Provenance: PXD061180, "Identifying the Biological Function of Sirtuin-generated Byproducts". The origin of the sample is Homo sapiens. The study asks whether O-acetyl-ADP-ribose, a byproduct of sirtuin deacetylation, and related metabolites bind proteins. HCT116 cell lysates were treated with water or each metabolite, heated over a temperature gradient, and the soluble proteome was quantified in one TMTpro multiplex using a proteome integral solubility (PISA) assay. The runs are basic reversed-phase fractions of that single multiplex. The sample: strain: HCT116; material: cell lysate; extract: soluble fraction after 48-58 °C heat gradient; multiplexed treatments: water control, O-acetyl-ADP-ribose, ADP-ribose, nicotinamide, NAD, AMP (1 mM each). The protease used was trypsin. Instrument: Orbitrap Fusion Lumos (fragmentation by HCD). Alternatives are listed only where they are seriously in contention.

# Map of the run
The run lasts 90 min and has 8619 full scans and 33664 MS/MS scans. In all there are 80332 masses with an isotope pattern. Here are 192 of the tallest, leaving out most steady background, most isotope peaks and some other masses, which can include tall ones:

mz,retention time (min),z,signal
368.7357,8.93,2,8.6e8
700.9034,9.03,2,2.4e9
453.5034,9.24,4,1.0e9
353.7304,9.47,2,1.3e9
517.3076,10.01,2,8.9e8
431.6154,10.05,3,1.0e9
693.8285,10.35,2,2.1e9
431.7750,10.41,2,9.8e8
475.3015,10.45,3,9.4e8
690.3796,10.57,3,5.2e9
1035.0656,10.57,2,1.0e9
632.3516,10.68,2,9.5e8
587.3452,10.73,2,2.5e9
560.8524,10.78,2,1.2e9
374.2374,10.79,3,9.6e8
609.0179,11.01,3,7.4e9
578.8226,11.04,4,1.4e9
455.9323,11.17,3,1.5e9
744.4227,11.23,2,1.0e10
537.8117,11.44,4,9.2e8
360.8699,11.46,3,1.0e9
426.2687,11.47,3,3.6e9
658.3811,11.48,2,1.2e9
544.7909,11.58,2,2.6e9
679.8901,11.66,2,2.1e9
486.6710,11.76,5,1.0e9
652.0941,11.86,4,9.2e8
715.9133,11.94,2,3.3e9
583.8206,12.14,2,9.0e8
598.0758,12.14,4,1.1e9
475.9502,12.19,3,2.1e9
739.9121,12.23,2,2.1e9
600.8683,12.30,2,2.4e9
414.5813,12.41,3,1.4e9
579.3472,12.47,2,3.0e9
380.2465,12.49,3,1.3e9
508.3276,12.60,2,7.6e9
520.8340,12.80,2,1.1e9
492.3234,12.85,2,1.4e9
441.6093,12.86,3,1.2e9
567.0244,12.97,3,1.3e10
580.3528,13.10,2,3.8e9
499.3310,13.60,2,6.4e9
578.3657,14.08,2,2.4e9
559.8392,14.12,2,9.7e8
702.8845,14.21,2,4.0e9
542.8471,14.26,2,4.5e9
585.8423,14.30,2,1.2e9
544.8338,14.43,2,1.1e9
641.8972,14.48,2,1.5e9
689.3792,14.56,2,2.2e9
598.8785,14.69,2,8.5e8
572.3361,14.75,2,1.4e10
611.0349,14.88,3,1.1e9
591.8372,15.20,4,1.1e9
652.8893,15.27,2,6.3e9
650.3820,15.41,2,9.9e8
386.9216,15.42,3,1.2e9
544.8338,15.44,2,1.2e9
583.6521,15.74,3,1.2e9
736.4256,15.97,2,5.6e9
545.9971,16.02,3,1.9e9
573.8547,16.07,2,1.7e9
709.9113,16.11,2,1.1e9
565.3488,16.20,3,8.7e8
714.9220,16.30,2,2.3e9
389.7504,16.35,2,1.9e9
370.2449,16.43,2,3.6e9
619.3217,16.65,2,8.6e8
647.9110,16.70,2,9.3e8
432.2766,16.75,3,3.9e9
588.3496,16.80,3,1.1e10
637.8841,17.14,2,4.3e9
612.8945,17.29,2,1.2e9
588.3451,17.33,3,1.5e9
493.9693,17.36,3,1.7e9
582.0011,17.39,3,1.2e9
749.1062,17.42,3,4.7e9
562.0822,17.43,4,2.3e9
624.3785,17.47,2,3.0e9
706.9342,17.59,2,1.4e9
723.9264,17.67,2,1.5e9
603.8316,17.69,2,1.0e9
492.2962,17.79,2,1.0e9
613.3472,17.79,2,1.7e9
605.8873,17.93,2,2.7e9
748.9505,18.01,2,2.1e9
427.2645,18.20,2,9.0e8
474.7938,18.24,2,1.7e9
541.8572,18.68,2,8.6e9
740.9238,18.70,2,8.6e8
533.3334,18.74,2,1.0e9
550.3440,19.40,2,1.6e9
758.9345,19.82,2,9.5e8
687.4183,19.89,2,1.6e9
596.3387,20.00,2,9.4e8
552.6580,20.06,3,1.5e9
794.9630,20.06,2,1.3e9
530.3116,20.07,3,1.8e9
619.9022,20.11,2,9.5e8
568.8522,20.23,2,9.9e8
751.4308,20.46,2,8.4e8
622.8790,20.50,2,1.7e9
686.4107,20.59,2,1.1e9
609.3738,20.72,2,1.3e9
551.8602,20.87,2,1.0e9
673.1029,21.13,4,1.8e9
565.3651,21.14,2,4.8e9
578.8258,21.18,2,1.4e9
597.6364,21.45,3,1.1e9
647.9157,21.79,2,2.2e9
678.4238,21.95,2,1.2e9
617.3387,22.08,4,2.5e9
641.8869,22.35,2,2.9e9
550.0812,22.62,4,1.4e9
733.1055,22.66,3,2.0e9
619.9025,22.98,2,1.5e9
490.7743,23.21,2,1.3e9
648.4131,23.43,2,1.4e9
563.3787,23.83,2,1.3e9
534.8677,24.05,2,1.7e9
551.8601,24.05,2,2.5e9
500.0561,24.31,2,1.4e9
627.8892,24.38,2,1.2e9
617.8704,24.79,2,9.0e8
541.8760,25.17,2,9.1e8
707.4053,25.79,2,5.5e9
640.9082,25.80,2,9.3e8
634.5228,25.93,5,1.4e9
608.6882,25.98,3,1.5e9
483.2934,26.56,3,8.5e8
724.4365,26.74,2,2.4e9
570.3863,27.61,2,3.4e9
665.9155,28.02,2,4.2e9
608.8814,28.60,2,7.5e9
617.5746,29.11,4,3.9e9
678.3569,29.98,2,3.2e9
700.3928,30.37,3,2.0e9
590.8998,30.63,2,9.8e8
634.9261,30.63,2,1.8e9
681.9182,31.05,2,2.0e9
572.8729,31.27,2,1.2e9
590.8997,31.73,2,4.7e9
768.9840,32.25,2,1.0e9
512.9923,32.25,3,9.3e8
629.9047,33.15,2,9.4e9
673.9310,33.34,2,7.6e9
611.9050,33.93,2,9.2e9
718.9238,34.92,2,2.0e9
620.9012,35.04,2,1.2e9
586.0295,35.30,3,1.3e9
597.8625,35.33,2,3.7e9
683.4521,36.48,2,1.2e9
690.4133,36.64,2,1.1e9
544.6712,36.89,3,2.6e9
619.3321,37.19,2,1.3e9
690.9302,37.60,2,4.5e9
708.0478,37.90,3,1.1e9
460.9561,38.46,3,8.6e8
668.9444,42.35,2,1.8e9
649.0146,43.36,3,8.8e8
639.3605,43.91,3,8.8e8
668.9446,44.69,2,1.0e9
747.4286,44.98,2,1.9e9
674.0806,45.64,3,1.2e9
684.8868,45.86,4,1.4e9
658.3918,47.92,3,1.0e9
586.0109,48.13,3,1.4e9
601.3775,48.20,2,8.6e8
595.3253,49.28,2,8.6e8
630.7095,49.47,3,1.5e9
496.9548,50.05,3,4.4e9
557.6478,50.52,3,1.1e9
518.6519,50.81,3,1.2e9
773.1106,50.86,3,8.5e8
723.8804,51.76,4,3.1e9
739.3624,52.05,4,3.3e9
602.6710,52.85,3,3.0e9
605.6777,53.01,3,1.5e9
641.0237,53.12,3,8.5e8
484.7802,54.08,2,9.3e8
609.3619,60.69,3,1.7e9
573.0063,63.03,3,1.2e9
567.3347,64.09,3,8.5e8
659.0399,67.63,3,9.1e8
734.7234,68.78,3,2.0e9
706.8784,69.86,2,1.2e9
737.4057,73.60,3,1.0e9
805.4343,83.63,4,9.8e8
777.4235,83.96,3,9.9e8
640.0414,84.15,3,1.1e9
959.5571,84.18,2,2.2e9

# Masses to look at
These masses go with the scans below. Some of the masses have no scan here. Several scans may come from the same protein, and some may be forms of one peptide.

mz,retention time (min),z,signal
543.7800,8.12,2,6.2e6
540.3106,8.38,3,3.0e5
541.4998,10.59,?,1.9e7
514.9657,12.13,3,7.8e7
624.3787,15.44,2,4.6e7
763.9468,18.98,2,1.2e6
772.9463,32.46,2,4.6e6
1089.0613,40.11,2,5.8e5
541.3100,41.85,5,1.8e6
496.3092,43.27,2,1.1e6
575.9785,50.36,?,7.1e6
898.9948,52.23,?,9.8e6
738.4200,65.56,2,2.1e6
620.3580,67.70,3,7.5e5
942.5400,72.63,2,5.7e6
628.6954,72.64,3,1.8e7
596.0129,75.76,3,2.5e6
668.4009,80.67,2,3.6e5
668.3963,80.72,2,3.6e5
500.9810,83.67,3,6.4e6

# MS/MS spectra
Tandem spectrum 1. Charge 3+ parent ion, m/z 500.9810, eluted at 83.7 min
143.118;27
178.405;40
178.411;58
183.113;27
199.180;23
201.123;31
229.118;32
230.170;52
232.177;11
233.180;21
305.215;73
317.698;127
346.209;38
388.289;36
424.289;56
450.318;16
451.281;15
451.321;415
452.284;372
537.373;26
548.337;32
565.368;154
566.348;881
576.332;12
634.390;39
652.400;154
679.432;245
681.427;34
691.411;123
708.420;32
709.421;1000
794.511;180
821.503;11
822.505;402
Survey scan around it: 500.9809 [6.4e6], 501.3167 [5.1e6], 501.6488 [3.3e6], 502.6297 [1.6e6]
Proposed sequence: (+304.21)-FISGLLDK(+304.21) (confidence 0.99)
Fragment matches: 451.32 -> y1 +K(+304.21), 566.35 -> y2 +D, 679.43 -> y3 +L, 452.28 -> b1 +(+304.21)-F, 565.37 -> b2 +I, 652.40 -> b3 +S, 709.42 -> b4 +G, 822.51 -> b5 +L, 548.34 -> y2-H2O, 634.39 -> b3-H2O, 691.41 -> b4-H2O, 424.29 -> a1, 537.37 -> a2, 681.43 -> a4, 794.51 -> a5, 183.11 -> internal IS-H2O, 201.12 -> internal IS, 229.12 -> internal LD, 305.22 -> cleaved tag

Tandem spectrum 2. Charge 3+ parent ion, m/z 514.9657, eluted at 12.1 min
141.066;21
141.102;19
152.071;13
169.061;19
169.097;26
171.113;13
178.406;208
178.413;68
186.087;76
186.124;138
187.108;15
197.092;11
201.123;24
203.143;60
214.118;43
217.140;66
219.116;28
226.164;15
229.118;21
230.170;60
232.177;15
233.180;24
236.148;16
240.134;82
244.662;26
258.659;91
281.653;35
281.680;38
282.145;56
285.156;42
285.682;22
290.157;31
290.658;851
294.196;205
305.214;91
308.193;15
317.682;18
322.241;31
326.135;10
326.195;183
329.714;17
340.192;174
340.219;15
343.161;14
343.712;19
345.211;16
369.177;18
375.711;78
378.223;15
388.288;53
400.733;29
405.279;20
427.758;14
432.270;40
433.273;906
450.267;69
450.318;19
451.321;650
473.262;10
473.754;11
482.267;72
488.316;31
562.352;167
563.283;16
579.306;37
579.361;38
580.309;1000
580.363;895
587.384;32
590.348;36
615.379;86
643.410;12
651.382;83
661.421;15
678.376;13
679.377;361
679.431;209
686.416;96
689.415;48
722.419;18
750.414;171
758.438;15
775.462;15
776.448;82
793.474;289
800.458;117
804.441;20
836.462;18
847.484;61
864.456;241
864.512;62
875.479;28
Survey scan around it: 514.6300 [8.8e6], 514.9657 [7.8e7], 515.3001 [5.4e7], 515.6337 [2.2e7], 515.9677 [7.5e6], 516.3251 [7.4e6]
Proposed sequence: (+304.21)-QM(+15.99)VANVEK(+304.21) (confidence 0.99)
Fragment matches: 451.32 -> y1 +K(+304.21), 226.16 -> y1²⁺, 580.36 -> y2 +E, 679.43 -> y3 +V, 340.22 -> y3²⁺, 793.47 -> y4 +N, 864.51 -> y5 +A, 433.27 -> b1 +(+304.21)-Q, 580.31 -> b2 +M(+15.99), 679.38 -> b3 +V, 750.41 -> b4 +A, 864.46 -> b5 +N, 562.35 -> y2-H2O, 281.68 -> y2-H2O²⁺, 661.42 -> y3-H2O, 775.46 -> y4-H2O, 776.45 -> y4-NH3, 847.48 -> y5-NH3, 563.28 -> b2-NH3, 615.38 -> b3-CH4SO, 686.42 -> b4-CH4SO, 800.46 -> b5-CH4SO, 405.28 -> a1, 651.38 -> a3, 722.42 -> a4, 836.46 -> a5, 171.11 -> internal VA, 186.09 -> internal AN, 186.12 -> internal NV-CO, 201.12 -> internal VE-CO, 214.12 -> internal NV, 229.12 -> internal VE, 285.16 -> internal VAN, 343.16 -> internal NVE, 305.21 -> cleaved tag

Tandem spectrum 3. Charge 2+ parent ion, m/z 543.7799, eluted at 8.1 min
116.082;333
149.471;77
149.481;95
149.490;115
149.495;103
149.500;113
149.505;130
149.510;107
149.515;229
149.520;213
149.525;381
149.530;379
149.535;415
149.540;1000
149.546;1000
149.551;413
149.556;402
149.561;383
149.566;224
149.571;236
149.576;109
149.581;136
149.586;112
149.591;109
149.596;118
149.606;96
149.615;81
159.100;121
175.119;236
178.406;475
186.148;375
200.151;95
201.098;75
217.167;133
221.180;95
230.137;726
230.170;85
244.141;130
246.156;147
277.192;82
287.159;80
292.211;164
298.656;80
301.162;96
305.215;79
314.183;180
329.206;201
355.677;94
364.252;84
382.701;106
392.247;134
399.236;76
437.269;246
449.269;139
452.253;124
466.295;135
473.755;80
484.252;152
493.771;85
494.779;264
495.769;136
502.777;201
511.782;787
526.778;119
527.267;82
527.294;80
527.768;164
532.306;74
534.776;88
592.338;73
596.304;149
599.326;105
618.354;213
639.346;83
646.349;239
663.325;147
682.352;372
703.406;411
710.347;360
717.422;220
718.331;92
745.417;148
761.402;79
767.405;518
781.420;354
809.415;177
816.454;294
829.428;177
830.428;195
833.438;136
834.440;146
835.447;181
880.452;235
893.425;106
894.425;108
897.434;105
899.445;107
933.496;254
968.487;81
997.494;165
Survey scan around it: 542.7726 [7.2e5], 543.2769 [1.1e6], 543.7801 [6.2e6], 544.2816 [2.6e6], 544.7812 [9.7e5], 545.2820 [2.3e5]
Proposed sequence: unassigned

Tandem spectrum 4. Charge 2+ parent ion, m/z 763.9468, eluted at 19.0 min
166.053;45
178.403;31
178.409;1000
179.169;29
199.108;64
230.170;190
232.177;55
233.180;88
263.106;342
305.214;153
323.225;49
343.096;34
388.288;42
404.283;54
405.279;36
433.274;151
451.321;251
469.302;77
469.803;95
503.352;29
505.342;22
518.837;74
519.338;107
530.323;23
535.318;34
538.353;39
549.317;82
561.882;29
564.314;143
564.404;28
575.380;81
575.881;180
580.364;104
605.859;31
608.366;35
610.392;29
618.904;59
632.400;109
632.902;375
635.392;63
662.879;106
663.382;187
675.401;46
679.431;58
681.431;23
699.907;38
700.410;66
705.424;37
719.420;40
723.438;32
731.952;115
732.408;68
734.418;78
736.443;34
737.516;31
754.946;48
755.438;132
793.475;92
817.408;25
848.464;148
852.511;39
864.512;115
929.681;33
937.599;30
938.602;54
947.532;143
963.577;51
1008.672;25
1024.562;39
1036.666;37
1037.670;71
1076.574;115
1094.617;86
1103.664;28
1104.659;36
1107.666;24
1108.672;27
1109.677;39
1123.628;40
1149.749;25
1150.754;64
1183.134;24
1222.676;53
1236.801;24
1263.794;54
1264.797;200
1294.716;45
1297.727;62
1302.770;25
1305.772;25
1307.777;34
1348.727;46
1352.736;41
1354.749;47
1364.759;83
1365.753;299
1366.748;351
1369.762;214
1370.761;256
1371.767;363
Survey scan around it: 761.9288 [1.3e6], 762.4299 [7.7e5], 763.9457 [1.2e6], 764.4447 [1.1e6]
Relative to scan 2, this peptide measures about 16.00 Da lighter. Recurring here: that scan's b1, y1, y2, y3, y4 and y5. Moved by the same mass: that scan's b2 to 564.31, b3 to 663.38, b4 to 734.42, b5 to 848.46.
Proposed sequence: (+304.21)-QMVANVEK(+304.21) (confidence 0.99)
Fragment matches: 451.32 -> y1 +K(+304.21), 580.36 -> y2 +E, 679.43 -> y3 +V, 793.48 -> y4 +N, 864.51 -> y5 +A, 963.58 -> y6 +V, 1094.62 -> y7 +M, 433.27 -> b1 +(+304.21)-Q, 564.31 -> b2 +M, 663.38 -> b3 +V, 734.42 -> b4 +A, 848.46 -> b5 +N, 947.53 -> b6 +V, 1076.57 -> b7 +E, 405.28 -> a1, 635.39 -> a3, 754.95 -> parent-H2O²⁺, 755.44 -> parent-NH3²⁺, 305.21 -> cleaved tag

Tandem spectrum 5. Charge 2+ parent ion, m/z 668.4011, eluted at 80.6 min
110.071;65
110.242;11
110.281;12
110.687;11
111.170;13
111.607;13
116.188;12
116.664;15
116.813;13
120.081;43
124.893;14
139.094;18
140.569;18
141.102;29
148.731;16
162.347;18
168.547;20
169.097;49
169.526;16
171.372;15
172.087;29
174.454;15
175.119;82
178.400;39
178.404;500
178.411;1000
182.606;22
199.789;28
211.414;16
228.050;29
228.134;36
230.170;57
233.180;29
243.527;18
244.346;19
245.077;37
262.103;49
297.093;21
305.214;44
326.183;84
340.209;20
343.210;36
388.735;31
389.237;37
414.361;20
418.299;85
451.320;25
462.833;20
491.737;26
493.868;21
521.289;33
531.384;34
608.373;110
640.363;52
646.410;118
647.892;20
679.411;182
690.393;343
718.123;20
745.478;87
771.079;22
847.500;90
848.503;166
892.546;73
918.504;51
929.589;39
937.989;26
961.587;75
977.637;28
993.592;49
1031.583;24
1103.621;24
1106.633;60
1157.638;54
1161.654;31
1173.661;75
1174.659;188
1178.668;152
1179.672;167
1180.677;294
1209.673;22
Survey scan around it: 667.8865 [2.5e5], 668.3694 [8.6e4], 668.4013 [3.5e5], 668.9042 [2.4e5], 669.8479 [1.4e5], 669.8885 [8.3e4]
Proposed sequence: (+304.21)-LLDVFTPAR (confidence 0.99)
Fragment matches: 175.12 -> y1 +R, 343.21 -> y3 +PA, 690.39 -> y6 +VFT, 918.50 -> y8 +LD, 418.30 -> b1 +(+304.21)-L, 531.38 -> b2 +L, 646.41 -> b3 +D, 745.48 -> b4 +V, 892.55 -> b5 +F, 993.59 -> b6 +T, 326.18 -> y3-NH3, 120.08 -> F immonium, 305.21 -> cleaved tag

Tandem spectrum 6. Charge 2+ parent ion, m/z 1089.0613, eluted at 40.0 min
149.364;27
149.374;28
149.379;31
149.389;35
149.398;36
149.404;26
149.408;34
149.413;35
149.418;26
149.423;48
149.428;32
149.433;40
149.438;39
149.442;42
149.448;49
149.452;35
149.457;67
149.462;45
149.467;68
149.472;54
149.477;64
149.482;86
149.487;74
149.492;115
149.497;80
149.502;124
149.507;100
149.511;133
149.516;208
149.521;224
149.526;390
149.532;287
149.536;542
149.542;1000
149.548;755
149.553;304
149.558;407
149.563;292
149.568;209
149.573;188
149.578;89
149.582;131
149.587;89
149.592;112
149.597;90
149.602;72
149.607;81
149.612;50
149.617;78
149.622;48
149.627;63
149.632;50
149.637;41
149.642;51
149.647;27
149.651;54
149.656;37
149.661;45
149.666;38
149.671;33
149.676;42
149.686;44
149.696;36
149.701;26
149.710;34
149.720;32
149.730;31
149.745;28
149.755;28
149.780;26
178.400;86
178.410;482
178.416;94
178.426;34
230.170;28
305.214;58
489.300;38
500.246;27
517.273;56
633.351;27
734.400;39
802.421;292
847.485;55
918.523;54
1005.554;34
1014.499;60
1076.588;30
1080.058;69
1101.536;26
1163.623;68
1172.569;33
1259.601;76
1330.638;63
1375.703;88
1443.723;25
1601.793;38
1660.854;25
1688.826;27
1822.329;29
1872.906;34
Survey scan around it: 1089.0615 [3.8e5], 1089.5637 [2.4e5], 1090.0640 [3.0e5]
Proposed sequence: (+304.21)-PSSGTLASASPDWVGPSTR (confidence 0.90)
Fragment matches: 517.27 -> y5, 802.42 -> y7 +WV, 1014.50 -> y9 +PD, 1101.54 -> y10 +S, 1172.57 -> y11 +A, 1259.60 -> y12 +S, 1330.64 -> y13 +A, 1443.72 -> y14 +L, 1601.79 -> y16 +GT, 1688.83 -> y17 +S, 489.30 -> b2 +(+304.21)-PS, 633.35 -> b4 +SG, 734.40 -> b5 +T, 847.49 -> b6 +L, 918.52 -> b7 +A, 1005.55 -> b8 +S, 1076.59 -> b9 +A, 1163.62 -> b10 +S, 1375.70 -> b12 +PD, 1660.85 -> b14 +WV, 500.25 -> y5-NH3, 1080.06 -> parent-H2O²⁺, 305.21 -> cleaved tag

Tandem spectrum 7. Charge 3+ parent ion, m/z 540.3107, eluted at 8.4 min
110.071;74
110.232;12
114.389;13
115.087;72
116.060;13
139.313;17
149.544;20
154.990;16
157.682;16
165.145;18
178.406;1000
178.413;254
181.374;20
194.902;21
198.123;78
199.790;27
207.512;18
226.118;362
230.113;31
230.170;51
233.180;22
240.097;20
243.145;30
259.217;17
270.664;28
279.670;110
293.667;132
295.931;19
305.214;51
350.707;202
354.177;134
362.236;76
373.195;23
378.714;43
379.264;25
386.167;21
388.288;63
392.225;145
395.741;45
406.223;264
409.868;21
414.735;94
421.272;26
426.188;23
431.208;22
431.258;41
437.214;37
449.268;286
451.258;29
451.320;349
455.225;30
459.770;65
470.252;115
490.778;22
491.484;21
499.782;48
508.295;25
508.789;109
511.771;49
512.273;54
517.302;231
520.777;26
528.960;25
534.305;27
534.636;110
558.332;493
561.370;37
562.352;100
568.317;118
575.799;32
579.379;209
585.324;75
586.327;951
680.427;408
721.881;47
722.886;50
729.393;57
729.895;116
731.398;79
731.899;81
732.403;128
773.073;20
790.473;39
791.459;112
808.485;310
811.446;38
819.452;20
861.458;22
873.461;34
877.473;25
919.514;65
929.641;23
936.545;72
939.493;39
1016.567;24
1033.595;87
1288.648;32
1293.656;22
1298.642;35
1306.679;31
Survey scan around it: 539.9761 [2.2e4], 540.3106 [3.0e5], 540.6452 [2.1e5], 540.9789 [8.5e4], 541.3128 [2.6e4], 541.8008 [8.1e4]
Proposed sequence: (+304.21)-GSHPQQTQK(+304.21) (confidence 0.99)
Fragment matches: 451.32 -> y1 +K(+304.21), 579.38 -> y2 +Q, 680.43 -> y3 +T, 808.49 -> y4 +Q, 936.55 -> y5 +Q, 1033.60 -> y6 +P, 517.30 -> y6²⁺, 362.24 -> b1 +(+304.21)-G, 449.27 -> b2 +S, 586.33 -> b3 +H, 293.67 -> b3²⁺, 811.45 -> b5 +PQ, 406.22 -> b5²⁺, 939.49 -> b6 +Q, 470.25 -> b6²⁺, 520.78 -> b7²⁺ +T, 561.37 -> y2-H2O, 562.35 -> y2-NH3, 790.47 -> y4-H2O, 791.46 -> y4-NH3, 395.74 -> y4-H2O²⁺, 919.51 -> y5-NH3, 459.77 -> y5-H2O²⁺, 1016.57 -> y6-NH3, 508.30 -> y6-H2O²⁺, 508.79 -> y6-NH3²⁺, 431.26 -> b2-H2O, 568.32 -> b3-H2O, 511.77 -> b7-H2O²⁺, 575.80 -> b8-H2O²⁺, 421.27 -> a2, 558.33 -> a3, 534.31 -> parent-H2O³⁺, 534.64 -> parent-NH3³⁺, 198.12 -> internal PQ-CO, 226.12 -> internal PQ, 230.11 -> internal QT, 354.18 -> internal PQQ, 455.23 -> internal PQQT, 110.07 -> H immonium, 305.21 -> cleaved tag, 512.27 -> b7-H2O²⁺ M+1

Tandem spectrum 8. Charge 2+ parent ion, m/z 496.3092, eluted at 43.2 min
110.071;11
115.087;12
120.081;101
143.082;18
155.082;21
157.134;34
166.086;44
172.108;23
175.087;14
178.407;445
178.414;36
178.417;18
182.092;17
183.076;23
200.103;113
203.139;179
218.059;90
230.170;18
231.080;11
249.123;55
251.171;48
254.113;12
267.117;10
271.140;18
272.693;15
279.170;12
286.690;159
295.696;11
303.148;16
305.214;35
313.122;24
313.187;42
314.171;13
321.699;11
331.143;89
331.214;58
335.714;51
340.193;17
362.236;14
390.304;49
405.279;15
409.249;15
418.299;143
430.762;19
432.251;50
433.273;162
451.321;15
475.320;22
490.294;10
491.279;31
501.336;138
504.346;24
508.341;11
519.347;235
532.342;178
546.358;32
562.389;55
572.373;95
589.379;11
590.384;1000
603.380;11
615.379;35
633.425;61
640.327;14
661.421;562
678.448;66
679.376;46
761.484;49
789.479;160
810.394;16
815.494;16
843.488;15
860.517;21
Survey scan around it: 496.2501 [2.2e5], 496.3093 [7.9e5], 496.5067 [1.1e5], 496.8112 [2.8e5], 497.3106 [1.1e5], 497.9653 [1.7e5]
Proposed sequence: (+304.21)-ITAAQAL (confidence 0.90); (+304.21)-LTAAQAL (confidence 0.10)
Mass alone cannot separate the I and L versions.
Fragment matches, taking the likeliest candidate: 203.14 -> y2 +AL, 418.30 -> b1 +(+304.21)-I, 519.35 -> b2 +T, 590.38 -> b3 +A, 661.42 -> b4 +A, 789.48 -> b5 +Q, 860.52 -> b6 +A, 313.19 -> y3-H2O, 314.17 -> y3-NH3, 501.34 -> b2-H2O, 572.37 -> b3-H2O, 843.49 -> b6-NH3, 390.30 -> a1, 562.39 -> a3, 633.43 -> a4, 761.48 -> a5, 115.09 -> internal AA-CO, 143.08 -> internal AA, 172.11 -> internal AQ-CO, 200.10 -> internal AQ, 271.14 -> internal AAQ, 305.21 -> cleaved tag

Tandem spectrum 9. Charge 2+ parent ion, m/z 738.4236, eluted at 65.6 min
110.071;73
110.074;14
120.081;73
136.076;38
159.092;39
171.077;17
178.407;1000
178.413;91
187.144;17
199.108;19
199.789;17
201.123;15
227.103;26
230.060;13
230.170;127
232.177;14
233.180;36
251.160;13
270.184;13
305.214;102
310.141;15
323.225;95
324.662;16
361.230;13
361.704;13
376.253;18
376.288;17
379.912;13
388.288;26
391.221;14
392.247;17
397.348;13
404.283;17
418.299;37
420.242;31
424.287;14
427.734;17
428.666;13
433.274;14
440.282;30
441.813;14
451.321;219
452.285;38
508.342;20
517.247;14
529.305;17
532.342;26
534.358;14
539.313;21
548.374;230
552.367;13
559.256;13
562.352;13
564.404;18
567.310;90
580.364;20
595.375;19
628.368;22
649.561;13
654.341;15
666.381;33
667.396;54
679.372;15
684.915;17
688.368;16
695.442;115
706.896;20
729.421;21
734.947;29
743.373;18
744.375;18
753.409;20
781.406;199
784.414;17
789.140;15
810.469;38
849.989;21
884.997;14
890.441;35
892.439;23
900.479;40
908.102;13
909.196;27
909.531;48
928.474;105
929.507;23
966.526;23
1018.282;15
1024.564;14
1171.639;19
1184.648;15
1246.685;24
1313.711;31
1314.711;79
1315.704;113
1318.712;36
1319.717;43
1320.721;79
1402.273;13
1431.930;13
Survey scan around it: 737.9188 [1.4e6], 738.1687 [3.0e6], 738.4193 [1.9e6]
Proposed sequence: (+304.21)-FDVDFPK(+304.21) (confidence 0.99)
Fragment matches: 451.32 -> y1 +K(+304.21), 548.37 -> y2 +P, 695.44 -> y3 +F, 810.47 -> y4 +D, 909.53 -> y5 +V, 1024.56 -> y6 +D, 452.29 -> b1 +(+304.21)-F, 567.31 -> b2 +D, 666.38 -> b3 +V, 781.41 -> b4 +D, 928.47 -> b5 +F, 424.29 -> a1, 539.31 -> a2, 753.41 -> a4, 900.48 -> a5, 729.42 -> parent-H2O²⁺, 120.08 -> F immonium, 305.21 -> cleaved tag

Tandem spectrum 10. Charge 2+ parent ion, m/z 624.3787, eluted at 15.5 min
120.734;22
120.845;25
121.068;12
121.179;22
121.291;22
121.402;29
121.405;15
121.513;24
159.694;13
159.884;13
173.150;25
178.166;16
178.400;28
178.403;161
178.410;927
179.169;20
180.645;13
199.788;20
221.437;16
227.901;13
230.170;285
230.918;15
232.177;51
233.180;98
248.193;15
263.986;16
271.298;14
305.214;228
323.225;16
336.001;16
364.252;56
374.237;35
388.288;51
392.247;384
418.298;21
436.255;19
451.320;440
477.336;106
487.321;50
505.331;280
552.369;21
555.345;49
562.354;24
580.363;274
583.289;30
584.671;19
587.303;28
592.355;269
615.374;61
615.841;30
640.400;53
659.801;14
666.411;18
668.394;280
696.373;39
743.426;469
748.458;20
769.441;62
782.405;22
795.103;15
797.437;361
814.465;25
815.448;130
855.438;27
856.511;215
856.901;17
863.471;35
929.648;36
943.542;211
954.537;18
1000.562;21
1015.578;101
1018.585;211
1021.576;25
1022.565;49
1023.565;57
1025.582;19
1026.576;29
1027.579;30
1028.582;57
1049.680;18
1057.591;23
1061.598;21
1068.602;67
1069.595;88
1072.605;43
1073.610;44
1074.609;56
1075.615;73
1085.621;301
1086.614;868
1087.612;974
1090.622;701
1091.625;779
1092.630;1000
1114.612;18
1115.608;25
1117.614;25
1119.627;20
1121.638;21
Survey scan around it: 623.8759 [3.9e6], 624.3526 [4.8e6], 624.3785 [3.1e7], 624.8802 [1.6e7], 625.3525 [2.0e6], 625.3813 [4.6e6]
Proposed sequence: no confident match

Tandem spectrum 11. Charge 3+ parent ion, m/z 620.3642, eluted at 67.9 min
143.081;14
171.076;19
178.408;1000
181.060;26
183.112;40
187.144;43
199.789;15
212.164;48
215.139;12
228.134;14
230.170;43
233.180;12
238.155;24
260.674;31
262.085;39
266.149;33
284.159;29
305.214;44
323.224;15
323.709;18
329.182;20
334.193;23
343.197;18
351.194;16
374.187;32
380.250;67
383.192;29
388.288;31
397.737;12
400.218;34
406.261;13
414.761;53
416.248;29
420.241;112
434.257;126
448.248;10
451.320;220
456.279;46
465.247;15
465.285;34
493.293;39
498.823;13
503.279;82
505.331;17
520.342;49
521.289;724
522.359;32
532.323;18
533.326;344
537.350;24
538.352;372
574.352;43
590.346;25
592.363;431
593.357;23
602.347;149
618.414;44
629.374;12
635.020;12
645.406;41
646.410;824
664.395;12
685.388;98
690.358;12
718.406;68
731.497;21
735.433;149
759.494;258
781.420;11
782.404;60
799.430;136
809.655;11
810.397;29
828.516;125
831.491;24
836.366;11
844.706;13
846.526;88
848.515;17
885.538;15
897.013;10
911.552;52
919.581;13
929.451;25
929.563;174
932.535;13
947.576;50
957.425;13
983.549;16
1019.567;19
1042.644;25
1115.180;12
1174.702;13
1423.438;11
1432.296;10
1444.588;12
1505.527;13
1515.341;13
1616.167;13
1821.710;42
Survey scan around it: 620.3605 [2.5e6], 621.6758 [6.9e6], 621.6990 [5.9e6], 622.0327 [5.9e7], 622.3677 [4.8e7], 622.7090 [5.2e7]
Proposed sequence: (+304.21)-DLIISTLNM(+15.99)SK(+304.21) (confidence 0.99)
Fragment matches: 451.32 -> y1 +K(+304.21), 538.35 -> y2 +S, 685.39 -> y3 +M(+15.99), 343.20 -> y3²⁺, 799.43 -> y4 +N, 400.22 -> y4²⁺, 420.24 -> b1 +(+304.21)-D, 533.33 -> b2 +L, 646.41 -> b3 +I, 759.49 -> b4 +I, 846.53 -> b5 +S, 947.58 -> b6 +T, 1174.70 -> b8 +LN, 520.34 -> y2-H2O, 260.67 -> y2-H2O²⁺, 334.19 -> y3-H2O²⁺, 735.43 -> y4-CH4SO, 781.42 -> y4-H2O, 782.40 -> y4-NH3, 848.52 -> y5-CH4SO, 448.25 -> y5-NH3²⁺, 828.52 -> b5-H2O, 929.56 -> b6-H2O, 1042.64 -> b7-H2O, 505.33 -> a2, 618.41 -> a3, 731.50 -> a4, 919.58 -> a6, 187.14 -> internal TL-CO, 215.14 -> internal TL, 228.13 -> internal LN, 262.09 -> internal NM(+15.99), 329.18 -> internal TLN, 305.21 -> cleaved tag

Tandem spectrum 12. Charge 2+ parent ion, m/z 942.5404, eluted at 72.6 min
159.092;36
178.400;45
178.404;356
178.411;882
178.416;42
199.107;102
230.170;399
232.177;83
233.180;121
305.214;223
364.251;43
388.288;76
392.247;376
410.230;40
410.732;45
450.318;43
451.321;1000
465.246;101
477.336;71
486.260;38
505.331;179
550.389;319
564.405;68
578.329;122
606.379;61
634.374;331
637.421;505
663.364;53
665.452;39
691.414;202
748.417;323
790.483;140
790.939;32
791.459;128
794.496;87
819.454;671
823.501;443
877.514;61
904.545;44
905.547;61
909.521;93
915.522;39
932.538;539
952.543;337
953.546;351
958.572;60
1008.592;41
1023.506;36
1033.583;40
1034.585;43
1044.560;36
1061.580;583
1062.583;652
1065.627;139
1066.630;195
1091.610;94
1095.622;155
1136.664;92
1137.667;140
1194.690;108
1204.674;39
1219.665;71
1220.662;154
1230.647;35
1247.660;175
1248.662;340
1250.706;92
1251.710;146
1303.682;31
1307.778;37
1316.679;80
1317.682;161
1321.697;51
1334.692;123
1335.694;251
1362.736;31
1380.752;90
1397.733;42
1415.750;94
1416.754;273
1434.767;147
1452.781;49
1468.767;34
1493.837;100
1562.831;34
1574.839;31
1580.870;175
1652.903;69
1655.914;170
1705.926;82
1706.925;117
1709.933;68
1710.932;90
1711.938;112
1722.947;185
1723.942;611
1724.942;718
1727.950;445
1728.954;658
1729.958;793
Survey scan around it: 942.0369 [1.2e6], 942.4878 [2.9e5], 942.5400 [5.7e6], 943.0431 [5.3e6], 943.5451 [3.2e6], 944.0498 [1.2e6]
Proposed sequence: (+304.21)-SLENAIEWSVK(+304.21) (confidence 0.99)
Fragment matches: 451.32 -> y1 +K(+304.21), 550.39 -> y2 +V, 637.42 -> y3 +S, 823.50 -> y4 +W, 952.54 -> y5 +E, 1065.63 -> y6 +I, 1136.66 -> y7 +A, 1250.71 -> y8 +N, 392.25 -> b1 +(+304.21)-S, 505.33 -> b2 +L, 634.37 -> b3 +E, 748.42 -> b4 +N, 819.45 -> b5 +A, 932.54 -> b6 +I, 1061.58 -> b7 +E, 1247.66 -> b8 +W, 1334.69 -> b9 +S, 1044.56 -> b7-NH3, 1316.68 -> b9-H2O, 1415.75 -> b10-H2O, 364.25 -> a1, 477.34 -> a2, 606.38 -> a3, 791.46 -> a5, 904.55 -> a6, 1033.58 -> a7, 1219.67 -> a8, 159.09 -> W immonium, 305.21 -> cleaved tag, 953.55 -> y5 M+1, 1034.59 -> a7 M+1, 1062.58 -> b7 M+1

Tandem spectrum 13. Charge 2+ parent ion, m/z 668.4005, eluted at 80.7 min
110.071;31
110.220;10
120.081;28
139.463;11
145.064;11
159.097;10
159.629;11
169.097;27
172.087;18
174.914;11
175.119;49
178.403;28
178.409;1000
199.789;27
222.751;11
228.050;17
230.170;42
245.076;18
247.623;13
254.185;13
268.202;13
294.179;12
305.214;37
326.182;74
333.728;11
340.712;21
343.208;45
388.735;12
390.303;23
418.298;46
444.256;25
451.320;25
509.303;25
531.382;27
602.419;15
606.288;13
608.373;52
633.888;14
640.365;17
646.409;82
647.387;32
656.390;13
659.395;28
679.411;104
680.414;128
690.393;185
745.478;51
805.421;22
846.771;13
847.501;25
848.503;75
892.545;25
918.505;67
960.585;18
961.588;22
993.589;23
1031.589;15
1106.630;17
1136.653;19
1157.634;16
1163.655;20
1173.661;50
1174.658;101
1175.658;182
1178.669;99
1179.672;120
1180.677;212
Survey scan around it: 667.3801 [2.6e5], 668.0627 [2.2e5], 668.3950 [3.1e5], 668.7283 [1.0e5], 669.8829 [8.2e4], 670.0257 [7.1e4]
The same precursor as scan 5 and at about the same time. Shared peaks include that scan's b3, b4, b5, b6, y1, y3, y6 and y8.
Proposed sequence: (+304.21)-LLDVFTPAR (confidence 0.99)
Fragment matches: 175.12 -> y1 +R, 343.21 -> y3 +PA, 444.26 -> y4 +T, 690.39 -> y6 +VF, 805.42 -> y7 +D, 918.51 -> y8 +L, 418.30 -> b1 +(+304.21)-L, 531.38 -> b2 +L, 646.41 -> b3 +D, 745.48 -> b4 +V, 892.55 -> b5 +F, 993.59 -> b6 +T, 326.18 -> y3-NH3, 390.30 -> a1, 659.40 -> parent-H2O²⁺, 120.08 -> F immonium, 305.21 -> cleaved tag

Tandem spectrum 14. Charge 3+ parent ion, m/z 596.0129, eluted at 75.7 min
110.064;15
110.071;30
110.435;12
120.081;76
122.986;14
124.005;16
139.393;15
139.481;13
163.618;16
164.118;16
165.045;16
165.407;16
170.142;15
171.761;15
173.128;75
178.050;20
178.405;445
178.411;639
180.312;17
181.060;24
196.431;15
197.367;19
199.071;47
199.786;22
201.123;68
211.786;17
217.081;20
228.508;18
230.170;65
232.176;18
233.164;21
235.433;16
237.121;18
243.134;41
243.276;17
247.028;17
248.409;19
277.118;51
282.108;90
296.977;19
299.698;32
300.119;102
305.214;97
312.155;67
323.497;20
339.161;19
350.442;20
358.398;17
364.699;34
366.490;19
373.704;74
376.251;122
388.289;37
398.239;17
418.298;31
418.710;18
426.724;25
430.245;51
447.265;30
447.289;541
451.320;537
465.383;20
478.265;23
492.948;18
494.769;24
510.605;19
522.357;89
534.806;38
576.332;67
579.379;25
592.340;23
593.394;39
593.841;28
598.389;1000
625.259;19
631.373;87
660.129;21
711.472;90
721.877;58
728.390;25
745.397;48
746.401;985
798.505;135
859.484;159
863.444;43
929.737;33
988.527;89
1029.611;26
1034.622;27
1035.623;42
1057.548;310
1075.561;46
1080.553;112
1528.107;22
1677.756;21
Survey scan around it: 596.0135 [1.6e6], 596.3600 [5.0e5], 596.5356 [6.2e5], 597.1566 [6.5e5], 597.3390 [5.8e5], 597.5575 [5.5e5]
Proposed sequence: (+304.21)-AAPSDLESIFK(+304.21) (confidence 0.99)
Fragment matches: 451.32 -> y1 +K(+304.21), 598.39 -> y2 +F, 299.70 -> y2²⁺, 711.47 -> y3 +I, 798.51 -> y4 +S, 376.25 -> b1 +(+304.21)-A, 447.29 -> b2 +A, 631.37 -> b4 +PS, 746.40 -> b5 +D, 859.48 -> b6 +L, 988.53 -> b7 +E, 1075.56 -> b8 +S, 728.39 -> b5-H2O, 1057.55 -> b8-H2O, 173.13 -> internal SI-CO, 199.07 -> internal ES-H2O, 201.12 -> internal SI, 217.08 -> internal ES, 243.13 -> internal LE, 282.11 -> internal PSD-H2O, 300.12 -> internal PSD, 120.08 -> F immonium, 305.21 -> cleaved tag

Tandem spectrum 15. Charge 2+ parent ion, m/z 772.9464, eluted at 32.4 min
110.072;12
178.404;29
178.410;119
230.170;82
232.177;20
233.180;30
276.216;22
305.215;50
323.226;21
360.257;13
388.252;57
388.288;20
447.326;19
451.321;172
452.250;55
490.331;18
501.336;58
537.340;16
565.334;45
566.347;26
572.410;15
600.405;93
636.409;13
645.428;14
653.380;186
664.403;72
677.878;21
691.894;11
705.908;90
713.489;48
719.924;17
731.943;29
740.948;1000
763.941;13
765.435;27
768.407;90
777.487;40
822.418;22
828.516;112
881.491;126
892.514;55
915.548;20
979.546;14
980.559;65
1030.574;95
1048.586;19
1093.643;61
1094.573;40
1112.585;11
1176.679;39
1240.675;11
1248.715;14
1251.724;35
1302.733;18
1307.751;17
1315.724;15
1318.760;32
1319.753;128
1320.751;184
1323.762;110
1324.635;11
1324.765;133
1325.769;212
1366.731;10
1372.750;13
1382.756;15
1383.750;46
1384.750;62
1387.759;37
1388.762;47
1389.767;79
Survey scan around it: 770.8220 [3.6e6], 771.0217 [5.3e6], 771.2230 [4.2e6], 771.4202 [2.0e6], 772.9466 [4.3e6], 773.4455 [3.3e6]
Proposed sequence: (+304.21)-M(+15.99)LVLDSDK(+304.21) (confidence 0.99)
Fragment matches: 451.32 -> y1 +K(+304.21), 566.35 -> y2 +D, 653.38 -> y3 +S, 768.41 -> y4 +D, 881.49 -> y5 +L, 980.56 -> y6 +V, 1093.64 -> y7 +L, 452.25 -> b1 +(+304.21)-M(+15.99), 565.33 -> b2 +L, 664.40 -> b3 +V, 777.49 -> b4 +L, 892.51 -> b5 +D, 979.55 -> b6 +S, 1094.57 -> b7 +D, 501.34 -> b2-CH4SO, 600.41 -> b3-CH4SO, 713.49 -> b4-CH4SO, 828.52 -> b5-CH4SO, 915.55 -> b6-CH4SO, 1030.57 -> b7-CH4SO, 537.34 -> a2, 636.41 -> a3, 740.95 -> parent-CH4SO²⁺, 763.94 -> parent-H2O²⁺, 305.22 -> cleaved tag

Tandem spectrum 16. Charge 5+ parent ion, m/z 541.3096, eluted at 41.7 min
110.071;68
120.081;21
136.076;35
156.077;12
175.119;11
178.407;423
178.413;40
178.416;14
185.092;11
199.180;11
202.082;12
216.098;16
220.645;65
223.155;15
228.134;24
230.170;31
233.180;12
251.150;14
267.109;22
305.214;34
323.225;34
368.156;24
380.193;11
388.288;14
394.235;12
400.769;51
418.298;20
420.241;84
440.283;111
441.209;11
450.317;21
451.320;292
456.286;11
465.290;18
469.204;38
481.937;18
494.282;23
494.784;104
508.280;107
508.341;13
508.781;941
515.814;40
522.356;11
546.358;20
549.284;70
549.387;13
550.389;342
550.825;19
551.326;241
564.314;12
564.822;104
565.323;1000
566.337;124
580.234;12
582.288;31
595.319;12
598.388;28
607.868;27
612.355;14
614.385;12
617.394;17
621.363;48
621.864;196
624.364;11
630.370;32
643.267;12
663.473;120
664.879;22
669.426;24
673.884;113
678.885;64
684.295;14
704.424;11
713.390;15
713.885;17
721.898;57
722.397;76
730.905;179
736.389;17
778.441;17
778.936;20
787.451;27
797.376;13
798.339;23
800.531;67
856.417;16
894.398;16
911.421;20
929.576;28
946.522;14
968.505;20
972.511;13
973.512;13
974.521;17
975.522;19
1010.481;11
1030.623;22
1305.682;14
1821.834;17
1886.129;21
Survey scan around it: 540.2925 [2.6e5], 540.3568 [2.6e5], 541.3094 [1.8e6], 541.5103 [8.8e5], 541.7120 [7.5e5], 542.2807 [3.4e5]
Proposed sequence: unidentified

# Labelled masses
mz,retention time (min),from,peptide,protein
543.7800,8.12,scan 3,unlabelled,-
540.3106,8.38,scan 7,(+304.21)-GSHPQQTQK(+304.21),TOR1AIP2
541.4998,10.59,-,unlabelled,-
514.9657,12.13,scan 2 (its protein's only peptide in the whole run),(+304.21)-QM(+15.99)VANVEK(+304.21),VTI1A (rests on one peptide)
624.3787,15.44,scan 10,unlabelled,-
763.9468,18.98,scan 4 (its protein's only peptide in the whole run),(+304.21)-QMVANVEK(+304.21),VTI1A (rests on one peptide)
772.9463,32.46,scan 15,(+304.21)-M(+15.99)LVLDSDK(+304.21),MAPK14
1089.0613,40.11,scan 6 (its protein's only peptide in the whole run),(+304.21)-PSSGTLASASPDWVGPSTR,DAB2IP (rests on one peptide)
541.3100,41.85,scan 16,unlabelled,-
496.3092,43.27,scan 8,(+304.21)-ITAAQAL,MAPK14 (or a close relative)
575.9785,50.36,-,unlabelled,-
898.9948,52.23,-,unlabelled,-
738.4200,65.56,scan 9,(+304.21)-FDVDFPK(+304.21),DNAJB11
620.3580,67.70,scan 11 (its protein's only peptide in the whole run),(+304.21)-DLIISTLNM(+15.99)SK(+304.21),PSMG2 (rests on one peptide)
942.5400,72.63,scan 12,(+304.21)-SLENAIEWSVK(+304.21),PPME1
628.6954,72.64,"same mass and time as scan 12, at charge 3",(+304.21)-SLENAIEWSVK(+304.21),PPME1
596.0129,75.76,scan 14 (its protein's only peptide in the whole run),(+304.21)-AAPSDLESIFK(+304.21),IGF2BP3 (rests on one peptide)
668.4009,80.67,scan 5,(+304.21)-LLDVFTPAR,MAPK14
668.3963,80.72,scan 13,(+304.21)-LLDVFTPAR,MAPK14
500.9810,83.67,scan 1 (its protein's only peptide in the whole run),(+304.21)-FISGLLDK(+304.21),PPP1R14B (or a close relative) (rests on one peptide)

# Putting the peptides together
- Scans 5, 8, 13 and 15: 3 peptides of Mitogen-activated protein kinase 14 (MAPK14, Q16539). These scans cover residues 86-94, 288-295 and 297-303 of its 360 residues. 1 of the peptides could also come from a close relative.